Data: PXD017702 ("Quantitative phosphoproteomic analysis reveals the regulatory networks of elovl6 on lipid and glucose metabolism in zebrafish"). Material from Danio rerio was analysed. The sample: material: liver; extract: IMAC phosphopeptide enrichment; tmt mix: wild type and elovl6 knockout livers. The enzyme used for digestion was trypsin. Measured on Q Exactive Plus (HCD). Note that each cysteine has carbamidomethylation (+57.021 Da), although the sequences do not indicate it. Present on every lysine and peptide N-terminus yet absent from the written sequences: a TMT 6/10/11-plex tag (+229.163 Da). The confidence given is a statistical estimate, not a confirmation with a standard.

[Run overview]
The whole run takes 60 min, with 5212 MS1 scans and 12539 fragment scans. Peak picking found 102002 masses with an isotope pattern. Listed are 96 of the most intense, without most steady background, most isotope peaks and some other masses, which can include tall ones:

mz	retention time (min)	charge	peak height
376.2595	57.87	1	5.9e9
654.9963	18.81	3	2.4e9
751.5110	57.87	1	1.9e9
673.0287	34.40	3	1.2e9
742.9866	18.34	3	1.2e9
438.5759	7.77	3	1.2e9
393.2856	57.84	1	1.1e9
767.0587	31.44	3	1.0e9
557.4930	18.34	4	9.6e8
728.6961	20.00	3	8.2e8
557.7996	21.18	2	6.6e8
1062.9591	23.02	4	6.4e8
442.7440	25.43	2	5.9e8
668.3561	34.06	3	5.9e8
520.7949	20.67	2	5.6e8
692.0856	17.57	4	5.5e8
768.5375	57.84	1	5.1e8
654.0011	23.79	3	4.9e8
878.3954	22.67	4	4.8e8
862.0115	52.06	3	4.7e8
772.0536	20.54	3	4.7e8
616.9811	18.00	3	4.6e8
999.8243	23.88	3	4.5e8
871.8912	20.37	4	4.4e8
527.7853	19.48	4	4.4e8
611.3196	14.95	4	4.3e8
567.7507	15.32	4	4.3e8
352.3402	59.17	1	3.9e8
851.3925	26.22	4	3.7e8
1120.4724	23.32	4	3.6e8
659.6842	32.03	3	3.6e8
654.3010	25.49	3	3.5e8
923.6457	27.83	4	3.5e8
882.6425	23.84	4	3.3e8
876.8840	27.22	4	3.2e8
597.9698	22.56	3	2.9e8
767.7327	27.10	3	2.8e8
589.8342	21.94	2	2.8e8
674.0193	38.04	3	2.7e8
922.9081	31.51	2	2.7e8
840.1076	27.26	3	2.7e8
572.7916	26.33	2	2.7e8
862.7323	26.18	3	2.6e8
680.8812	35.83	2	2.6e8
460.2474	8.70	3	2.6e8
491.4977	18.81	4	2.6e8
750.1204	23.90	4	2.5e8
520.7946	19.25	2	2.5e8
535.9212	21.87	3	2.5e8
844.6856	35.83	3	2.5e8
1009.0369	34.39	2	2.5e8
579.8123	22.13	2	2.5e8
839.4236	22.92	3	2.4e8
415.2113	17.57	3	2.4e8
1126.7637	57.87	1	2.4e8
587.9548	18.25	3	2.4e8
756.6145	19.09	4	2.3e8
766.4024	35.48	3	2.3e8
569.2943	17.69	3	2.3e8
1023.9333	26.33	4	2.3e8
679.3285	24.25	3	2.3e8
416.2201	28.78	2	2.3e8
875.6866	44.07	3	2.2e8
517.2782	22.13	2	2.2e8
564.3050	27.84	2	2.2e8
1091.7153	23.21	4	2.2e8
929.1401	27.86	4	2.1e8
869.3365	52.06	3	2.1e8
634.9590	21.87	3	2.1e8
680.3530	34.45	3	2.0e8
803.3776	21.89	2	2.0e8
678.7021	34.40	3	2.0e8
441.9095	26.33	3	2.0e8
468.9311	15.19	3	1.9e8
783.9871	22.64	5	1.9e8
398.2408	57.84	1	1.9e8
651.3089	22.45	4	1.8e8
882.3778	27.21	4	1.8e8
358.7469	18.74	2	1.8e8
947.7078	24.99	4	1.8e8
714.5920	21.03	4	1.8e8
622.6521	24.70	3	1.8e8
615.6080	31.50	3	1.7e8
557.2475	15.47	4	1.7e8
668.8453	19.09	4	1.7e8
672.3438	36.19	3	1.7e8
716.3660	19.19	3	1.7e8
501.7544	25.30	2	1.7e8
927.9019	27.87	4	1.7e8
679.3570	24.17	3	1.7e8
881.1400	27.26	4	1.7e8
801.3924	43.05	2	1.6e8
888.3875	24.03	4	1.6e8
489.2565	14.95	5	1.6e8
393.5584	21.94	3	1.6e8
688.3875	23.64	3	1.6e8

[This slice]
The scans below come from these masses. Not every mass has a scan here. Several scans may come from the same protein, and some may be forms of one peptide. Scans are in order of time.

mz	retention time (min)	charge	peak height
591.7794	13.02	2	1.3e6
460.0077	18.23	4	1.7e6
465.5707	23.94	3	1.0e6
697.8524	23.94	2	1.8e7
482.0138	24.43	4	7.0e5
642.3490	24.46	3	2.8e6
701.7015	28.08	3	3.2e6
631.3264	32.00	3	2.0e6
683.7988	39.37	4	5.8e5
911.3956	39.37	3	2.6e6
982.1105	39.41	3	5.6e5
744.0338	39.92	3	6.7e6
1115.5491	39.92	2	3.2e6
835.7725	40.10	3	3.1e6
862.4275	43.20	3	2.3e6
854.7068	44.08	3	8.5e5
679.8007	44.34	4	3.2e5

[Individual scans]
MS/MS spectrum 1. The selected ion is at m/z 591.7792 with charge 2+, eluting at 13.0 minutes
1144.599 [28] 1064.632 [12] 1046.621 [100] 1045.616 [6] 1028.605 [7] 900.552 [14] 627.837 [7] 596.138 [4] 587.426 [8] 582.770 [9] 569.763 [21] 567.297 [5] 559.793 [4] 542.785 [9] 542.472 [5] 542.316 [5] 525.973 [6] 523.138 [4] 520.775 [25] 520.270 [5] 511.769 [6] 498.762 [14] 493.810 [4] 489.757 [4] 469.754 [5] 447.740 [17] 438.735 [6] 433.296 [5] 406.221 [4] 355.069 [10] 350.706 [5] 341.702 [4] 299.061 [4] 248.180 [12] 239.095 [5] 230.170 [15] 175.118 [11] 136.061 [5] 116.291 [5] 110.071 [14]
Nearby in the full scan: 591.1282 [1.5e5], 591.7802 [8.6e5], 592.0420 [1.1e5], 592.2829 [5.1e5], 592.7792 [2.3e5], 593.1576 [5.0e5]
Peptide call: none found

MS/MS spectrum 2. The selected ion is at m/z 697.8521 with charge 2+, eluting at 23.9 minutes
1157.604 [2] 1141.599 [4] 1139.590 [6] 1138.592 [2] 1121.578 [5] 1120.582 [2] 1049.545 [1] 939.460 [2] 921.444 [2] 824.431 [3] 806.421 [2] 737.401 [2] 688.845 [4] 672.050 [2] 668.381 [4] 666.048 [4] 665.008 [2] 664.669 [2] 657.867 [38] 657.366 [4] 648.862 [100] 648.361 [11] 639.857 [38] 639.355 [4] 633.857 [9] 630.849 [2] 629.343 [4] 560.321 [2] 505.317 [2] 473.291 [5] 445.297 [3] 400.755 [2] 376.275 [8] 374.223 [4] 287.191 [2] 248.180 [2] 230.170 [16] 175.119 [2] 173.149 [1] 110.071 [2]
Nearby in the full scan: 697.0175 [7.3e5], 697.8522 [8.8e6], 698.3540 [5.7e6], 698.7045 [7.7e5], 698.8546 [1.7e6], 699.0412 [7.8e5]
Peptide call: GSVSS[Phospho]YEK (98%)
What each peak is: 648.862 (parent-98^2), 230.170 (tag ion), 376.275 (y_1), 473.291 (b_3), 629.343 (b_5-98), 668.381 (y_3), 374.223 (b_2), 688.845 (parent-18^2), 824.431 (y_5-98), 445.297 (a_3), 505.317 (y_2), 560.321 (b_4), 737.401 (y_4-98), 921.444 (b_7-98), 287.191 (b_1)

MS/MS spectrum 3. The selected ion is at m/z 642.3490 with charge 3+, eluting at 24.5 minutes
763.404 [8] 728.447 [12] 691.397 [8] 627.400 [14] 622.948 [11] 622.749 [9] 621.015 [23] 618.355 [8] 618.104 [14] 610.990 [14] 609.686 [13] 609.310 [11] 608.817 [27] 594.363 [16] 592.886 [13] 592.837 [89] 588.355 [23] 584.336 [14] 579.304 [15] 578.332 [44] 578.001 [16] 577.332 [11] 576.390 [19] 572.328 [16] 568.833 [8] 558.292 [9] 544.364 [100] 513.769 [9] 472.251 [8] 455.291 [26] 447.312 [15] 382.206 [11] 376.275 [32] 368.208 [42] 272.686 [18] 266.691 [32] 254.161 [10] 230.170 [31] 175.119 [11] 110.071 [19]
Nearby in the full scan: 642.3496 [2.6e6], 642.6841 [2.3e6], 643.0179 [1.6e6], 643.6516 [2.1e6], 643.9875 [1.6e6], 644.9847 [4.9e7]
Peptide call: RS[Phospho]PLPTTATM[Oxidation]PAK (99%)
What each peak is: 544.364 (y_3), 376.275 (y_1), 230.170 (tag ion), 608.817 (b_9-18^2), 455.291 (b_2-98), 621.015 (parent-64^3), 272.686 (y_3^2), 447.312 (y_2), 627.400 (y_4-64), 609.686 (parent-98^3), 728.447 (y_5-64), 609.310 (b_9-17^2), 382.206 (b_4^2), 558.292 (b_8-18^2), 763.404 (b_4), 568.833 (b_9-98^2), 691.397 (y_4), 472.251 (b_6-18^2)

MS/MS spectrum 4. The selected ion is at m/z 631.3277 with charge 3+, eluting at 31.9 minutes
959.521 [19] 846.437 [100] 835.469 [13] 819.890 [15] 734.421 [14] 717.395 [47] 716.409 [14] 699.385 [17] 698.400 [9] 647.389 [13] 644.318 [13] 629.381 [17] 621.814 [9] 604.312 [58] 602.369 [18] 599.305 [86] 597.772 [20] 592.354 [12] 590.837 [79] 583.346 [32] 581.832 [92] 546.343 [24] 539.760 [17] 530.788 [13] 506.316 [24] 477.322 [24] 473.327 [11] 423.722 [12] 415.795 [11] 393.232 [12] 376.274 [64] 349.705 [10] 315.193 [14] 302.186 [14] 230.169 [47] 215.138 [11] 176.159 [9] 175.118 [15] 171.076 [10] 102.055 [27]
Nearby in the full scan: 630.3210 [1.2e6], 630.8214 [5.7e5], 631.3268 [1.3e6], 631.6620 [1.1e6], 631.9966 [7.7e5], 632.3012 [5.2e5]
Peptide call: SESAIEITSTS[Phospho]TK (95%)
What each peak is: 846.437 (b_6), 376.274 (y_1), 604.312 (b_4), 717.395 (b_5), 230.169 (tag ion), 102.055 (imm(E)), 477.322 (y_2), 546.343 (y_3-98), 959.521 (b_7), 699.385 (b_5-18), 734.421 (y_5-98), 835.469 (y_6-98), 644.318 (y_3), 647.389 (y_4-98)

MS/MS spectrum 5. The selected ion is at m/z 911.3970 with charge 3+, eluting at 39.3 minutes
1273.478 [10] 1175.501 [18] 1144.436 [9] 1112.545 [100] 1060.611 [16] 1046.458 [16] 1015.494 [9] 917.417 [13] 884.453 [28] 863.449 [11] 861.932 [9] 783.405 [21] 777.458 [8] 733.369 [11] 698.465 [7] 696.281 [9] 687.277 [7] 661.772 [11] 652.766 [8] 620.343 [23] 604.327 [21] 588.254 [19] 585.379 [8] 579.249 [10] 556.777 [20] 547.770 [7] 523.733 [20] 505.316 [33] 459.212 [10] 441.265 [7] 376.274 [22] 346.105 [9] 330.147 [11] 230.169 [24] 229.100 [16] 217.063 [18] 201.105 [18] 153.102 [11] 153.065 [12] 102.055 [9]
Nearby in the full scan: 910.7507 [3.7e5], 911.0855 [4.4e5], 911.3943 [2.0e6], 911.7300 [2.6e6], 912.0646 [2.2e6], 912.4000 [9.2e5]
Peptide call: GPGYES[Phospho]DEEM[Oxidation]SLPMTYDEK (99%)
What each peak is: 1112.545 (y_7), 505.316 (y_2), 884.453 (y_5), 230.169 (tag ion), 620.343 (y_3), 376.274 (y_1), 604.327 (b_4), 783.405 (y_4), 556.777 (y_7^2), 1175.501 (b_9-98), 201.105 (internal PM-28), 229.100 (internal PM), 1046.458 (b_8-98), 917.417 (b_7-98), 330.147 (internal PMT), 733.369 (b_5), 1273.478 (b_9), 1015.494 (y_6), 1144.436 (b_8), 102.055 (imm(E)), 547.770 (y_7-18^2), 441.265 (b_3)

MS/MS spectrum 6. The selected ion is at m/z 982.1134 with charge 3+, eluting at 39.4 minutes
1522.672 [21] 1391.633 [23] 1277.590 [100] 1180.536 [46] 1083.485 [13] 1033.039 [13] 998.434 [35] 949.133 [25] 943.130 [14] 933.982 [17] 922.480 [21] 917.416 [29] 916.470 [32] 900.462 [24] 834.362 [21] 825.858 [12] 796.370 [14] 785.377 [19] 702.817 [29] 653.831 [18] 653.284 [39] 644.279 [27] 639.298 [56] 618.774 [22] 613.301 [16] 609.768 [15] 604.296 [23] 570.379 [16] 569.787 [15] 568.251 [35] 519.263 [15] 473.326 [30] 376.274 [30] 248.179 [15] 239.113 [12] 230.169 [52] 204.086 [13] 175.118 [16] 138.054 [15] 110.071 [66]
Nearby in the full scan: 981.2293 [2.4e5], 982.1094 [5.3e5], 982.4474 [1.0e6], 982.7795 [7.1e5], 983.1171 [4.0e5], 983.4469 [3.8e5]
Peptide call: T[Phospho]NSDSALHTSVMNPPSAEMFGAQSR (50%); alternatively TNS[Phospho]DSALHTSVMNPPSAEMFGAQSR (20%); alternatively TNSDS[Phospho]ALHTSVMNPPSAEMFGAQSR (15%)
What each peak is, taking the likeliest candidate: 1277.590 (y_12), 110.071 (imm(H)), 639.298 (y_12^2), 230.169 (tag ion), 1180.536 (y_11), 653.284 (b_10-18^2), 568.251 (b_8^2), 998.434 (b_7), 702.817 (b_11-18^2), 900.462 (b_7-98), 1391.633 (y_13), 618.774 (b_9^2), 1522.672 (y_14), 834.362 (b_13^2), 785.377 (b_13-98^2), 175.118 (y_1), 613.301 (b_10-98^2), 569.787 (b_9-98^2), 609.768 (b_9-18^2), 519.263 (b_8-98^2), 796.370 (y_7), 1083.485 (y_10), 239.113 (internal HT), 825.858 (b_13-17^2)

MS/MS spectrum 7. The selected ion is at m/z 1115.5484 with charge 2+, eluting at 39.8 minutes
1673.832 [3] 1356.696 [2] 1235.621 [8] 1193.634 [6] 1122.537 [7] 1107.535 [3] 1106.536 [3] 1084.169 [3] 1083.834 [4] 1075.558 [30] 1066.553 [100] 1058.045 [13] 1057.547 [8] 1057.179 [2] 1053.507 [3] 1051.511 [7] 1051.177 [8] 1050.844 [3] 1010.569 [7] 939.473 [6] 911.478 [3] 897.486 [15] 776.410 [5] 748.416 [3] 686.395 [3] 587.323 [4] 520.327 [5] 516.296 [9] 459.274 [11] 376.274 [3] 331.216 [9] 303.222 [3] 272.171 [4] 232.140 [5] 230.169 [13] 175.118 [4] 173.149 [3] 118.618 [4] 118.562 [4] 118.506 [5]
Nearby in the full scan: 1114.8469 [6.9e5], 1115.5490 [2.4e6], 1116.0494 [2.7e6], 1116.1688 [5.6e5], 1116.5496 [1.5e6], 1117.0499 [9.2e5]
Peptide call: TQGPYYGGS[Phospho]LPNVNQIGR (99%)
What each peak is: 1066.553 (parent-98^2), 897.486 (y_8), 230.169 (tag ion), 459.274 (b_2), 331.216 (b_1), 516.296 (b_3), 1235.621 (b_10-98), 1010.569 (y_9), 1122.537 (b_9-98), 939.473 (b_6), 1193.634 (y_12-98), 776.410 (b_5), 232.140 (y_2), 175.118 (y_1), 587.323 (y_5), 748.416 (a_5), 686.395 (y_6), 1053.507 (b_8), 303.222 (a_1), 1673.832 (y_16-98), 1106.536 (parent-18^2), 911.478 (a_6), 1356.696 (y_13-98)

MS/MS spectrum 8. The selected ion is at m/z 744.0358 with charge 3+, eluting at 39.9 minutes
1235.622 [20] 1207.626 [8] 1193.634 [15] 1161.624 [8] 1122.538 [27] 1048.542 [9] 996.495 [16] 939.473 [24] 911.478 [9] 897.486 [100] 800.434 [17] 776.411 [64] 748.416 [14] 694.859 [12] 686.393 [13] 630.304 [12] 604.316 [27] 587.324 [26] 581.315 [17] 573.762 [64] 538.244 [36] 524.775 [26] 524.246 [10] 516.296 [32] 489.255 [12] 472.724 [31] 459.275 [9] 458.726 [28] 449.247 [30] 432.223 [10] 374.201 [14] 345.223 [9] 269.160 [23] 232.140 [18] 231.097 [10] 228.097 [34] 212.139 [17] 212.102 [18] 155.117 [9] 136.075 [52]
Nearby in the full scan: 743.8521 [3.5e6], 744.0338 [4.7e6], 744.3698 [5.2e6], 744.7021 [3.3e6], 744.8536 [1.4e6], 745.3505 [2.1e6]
Same neutral mass as scan 7, in a different charge state and at about the same time. The peaks in common include that scan's b_2, b_3, b_5, b_6, y_2, y_5, y_6 and y_8.
Peptide call: TQGPYYGGS[Phospho]LPNVNQIGR (99%)
What each peak is: 897.486 (y_8), 776.411 (b_5), 136.075 (imm(Y)), 516.296 (b_3), 449.247 (y_8^2), 1122.538 (b_9-98), 587.324 (y_5), 939.473 (b_6), 1235.622 (b_10-98), 232.140 (y_2), 212.102 (internal PN), 800.434 (y_7), 996.495 (b_7), 1193.634 (y_12-98), 748.416 (a_5), 686.393 (y_6), 345.223 (y_3), 911.478 (a_6), 459.275 (b_2)

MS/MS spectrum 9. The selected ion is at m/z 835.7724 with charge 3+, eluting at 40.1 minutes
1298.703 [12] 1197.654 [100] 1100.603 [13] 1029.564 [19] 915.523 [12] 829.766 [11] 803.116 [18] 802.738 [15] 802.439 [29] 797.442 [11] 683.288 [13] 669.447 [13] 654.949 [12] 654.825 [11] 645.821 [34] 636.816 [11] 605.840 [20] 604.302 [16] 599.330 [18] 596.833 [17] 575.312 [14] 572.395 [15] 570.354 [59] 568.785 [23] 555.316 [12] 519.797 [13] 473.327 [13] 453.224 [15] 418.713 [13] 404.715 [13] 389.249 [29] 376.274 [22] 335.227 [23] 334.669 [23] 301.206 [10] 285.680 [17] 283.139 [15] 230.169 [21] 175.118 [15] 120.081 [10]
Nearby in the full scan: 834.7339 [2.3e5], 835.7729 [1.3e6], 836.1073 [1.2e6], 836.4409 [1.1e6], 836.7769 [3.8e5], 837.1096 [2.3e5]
Peptide call: TRT[Phospho]PASVNATPANINIADLTR (75%); alternatively T[Phospho]RTPASVNATPANINIADLTR (25%)
What each peak is, taking the likeliest candidate: 1197.654 (y_11), 570.354 (b_3-98), 645.821 (b_10-18^2), 389.249 (y_3), 802.439 (y_7), 568.785 (b_8^2), 334.669 (b_3^2), 230.169 (tag ion), 605.840 (b_10-98^2), 1029.564 (y_9), 803.116 (parent-98^3), 599.330 (y_11^2), 285.680 (b_3-98^2), 604.302 (b_9^2), 175.118 (y_1), 283.139 (internal PAN), 453.224 (b_6-18^2), 575.312 (y_5), 1100.603 (y_10), 519.797 (b_8-98^2), 418.713 (b_5^2), 555.316 (b_9-98^2), 915.523 (y_8), 1298.703 (y_12), 654.825 (b_10^2), 829.766 (parent-18^3)

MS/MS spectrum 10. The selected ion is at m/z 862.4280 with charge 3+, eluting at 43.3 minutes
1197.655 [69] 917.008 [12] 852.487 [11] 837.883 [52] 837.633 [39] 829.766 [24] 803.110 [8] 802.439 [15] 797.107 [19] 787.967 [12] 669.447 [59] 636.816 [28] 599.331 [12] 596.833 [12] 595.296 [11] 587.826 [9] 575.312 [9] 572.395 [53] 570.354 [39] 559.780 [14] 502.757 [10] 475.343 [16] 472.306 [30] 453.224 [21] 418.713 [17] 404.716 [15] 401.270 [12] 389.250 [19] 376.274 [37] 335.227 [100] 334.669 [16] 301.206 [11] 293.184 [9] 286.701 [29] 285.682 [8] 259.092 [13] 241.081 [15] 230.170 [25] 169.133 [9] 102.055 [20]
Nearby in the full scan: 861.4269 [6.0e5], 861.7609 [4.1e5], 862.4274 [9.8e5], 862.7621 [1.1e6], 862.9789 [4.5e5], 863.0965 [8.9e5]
Peptide call: TRT[Phospho]PAS[Phospho]VNATPANINIADLTR (75%); alternatively T[Phospho]RTPAS[Phospho]VNATPANINIADLTR (20%)
What each peak is, taking the likeliest candidate: 1197.655 (y_11), 570.354 (b_3-98), 230.170 (tag ion), 829.766 (parent-98^3), 453.224 (b_6-98^2), 389.250 (y_3), 418.713 (b_5^2), 334.669 (b_3^2), 802.439 (y_7), 559.780 (b_8-98^2), 599.331 (y_11^2), 595.296 (b_9-98^2), 502.757 (b_7-98^2), 575.312 (y_5), 285.682 (b_3-98^2)

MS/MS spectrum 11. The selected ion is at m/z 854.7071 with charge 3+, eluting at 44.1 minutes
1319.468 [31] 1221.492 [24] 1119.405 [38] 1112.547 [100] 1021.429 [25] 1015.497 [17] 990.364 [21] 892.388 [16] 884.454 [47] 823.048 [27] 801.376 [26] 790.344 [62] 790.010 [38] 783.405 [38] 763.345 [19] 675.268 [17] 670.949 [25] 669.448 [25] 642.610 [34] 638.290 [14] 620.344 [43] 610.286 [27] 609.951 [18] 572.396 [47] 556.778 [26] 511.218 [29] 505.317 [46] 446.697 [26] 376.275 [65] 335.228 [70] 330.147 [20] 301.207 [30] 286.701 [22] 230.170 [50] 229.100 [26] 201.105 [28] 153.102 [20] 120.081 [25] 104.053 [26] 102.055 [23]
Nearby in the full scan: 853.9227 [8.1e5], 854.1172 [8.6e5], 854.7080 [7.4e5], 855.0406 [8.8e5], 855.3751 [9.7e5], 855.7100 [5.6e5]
Relative to scan 5, the neutral mass is about 170.07 Da lighter. Shared peaks include that scan's y_1, y_2, y_3, y_4, y_5, y_6, y_7 and y_7^2.
Peptide call: GYES[Phospho]DEEMSLPMTYDEK (99%)
What each peak is: 1112.547 (y_7), 376.275 (y_1), 230.170 (tag ion), 884.454 (y_5), 505.317 (y_2), 620.344 (y_3), 1119.405 (b_7), 783.405 (y_4), 1319.468 (b_9-18), 201.105 (internal PM-28), 556.778 (y_7^2), 229.100 (internal PM), 104.053 (imm(M)), 1021.429 (b_7-98), 102.055 (imm(E)), 990.364 (b_6), 330.147 (internal PMT), 763.345 (b_5-98), 1015.497 (y_6), 892.388 (b_6-98)

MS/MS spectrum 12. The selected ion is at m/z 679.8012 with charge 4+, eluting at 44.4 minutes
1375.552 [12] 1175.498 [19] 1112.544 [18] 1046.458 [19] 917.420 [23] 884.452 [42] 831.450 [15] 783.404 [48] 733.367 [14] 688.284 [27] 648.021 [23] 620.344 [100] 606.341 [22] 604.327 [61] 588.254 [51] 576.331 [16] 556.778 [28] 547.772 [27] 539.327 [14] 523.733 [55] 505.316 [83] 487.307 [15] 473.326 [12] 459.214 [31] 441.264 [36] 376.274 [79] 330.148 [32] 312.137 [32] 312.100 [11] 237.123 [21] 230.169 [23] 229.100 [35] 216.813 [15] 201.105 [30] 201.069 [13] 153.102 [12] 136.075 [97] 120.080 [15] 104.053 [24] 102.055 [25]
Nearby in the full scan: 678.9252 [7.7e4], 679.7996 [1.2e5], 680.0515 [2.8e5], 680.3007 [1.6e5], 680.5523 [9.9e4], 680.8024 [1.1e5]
Relative to scan 5, this peptide measures about 15.99 Da lighter. The peaks in common include that scan's b_5, y_1, y_2, y_3, y_4, y_5, y_7 and y_7^2.
Peptide call: GPGYES[Phospho]DEEMSLPMTYDEK (99%)
What each peak is: 620.344 (y_3), 136.075 (imm(Y)), 505.316 (y_2), 376.274 (y_1), 604.327 (b_4), 783.404 (y_4), 884.452 (y_5), 441.264 (b_3), 229.100 (internal PM), 330.148 (internal PMT), 312.137 (internal PMT-18), 201.105 (internal PM-28), 556.778 (y_7^2), 547.772 (y_7-18^2), 102.055 (imm(E)), 104.053 (imm(M)), 230.169 (tag ion), 917.420 (b_7-98), 1046.458 (b_8-98), 1175.498 (b_9-98), 1112.544 (y_7), 576.331 (a_4), 487.307 (y_2-18), 733.367 (b_5)

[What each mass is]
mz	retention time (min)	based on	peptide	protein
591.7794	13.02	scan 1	not assigned	-
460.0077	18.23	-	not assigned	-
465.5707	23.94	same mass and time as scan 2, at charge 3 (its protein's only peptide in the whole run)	GSVSS[Phospho]YEK	pacsin1b (rests on one peptide)
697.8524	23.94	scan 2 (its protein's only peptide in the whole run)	GSVSS[Phospho]YEK	pacsin1b (rests on one peptide)
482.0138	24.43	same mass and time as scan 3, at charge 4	RS[Phospho]PLPTTATM[Oxidation]PAK	ncoa6
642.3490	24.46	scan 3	RS[Phospho]PLPTTATM[Oxidation]PAK	ncoa6
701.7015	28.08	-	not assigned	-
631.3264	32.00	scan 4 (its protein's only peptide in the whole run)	SESAIEITSTS[Phospho]TK	rb1cc1 (rests on one peptide)
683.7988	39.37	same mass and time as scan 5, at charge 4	GPGYES[Phospho]DEEM[Oxidation]SLPMTYDEK	brd3a
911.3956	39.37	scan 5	GPGYES[Phospho]DEEM[Oxidation]SLPMTYDEK	brd3a
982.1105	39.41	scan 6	T[Phospho]NSDSALHTSVMNPPSAEMFGAQSR (site uncertain)	CREB-regulated transcription coactivator 2 isoform X1 (A0AC58HI83)
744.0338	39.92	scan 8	TQGPYYGGS[Phospho]LPNVNQIGR	CREB-regulated transcription coactivator 2 isoform X1 (A0AC58HI83)
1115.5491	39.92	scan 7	TQGPYYGGS[Phospho]LPNVNQIGR	CREB-regulated transcription coactivator 2 isoform X1 (A0AC58HI83)
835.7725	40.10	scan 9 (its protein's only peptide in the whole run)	TRT[Phospho]PASVNATPANINIADLTR (site uncertain)	supt6h (rests on one peptide)
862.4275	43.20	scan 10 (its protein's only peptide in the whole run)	TRT[Phospho]PAS[Phospho]VNATPANINIADLTR (site uncertain)	supt6h (rests on one peptide)
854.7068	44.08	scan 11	GYES[Phospho]DEEMSLPMTYDEK	brd3a
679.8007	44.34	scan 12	GPGYES[Phospho]DEEMSLPMTYDEK	brd3a

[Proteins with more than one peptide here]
- Scans 5, 11 and 12: 2 peptides of Bromodomain-containing protein 3a isoform X1 (brd3a, A0AC58I827). These scans cover residues 562-580 of its 683 residues.
- Scans 6, 7 and 8: 2 peptides of CREB-regulated transcription coactivator 2 isoform X1 (LOC108179660, A0AC58HI83). These scans cover residues 68-85 and 177-201 of its 696 residues.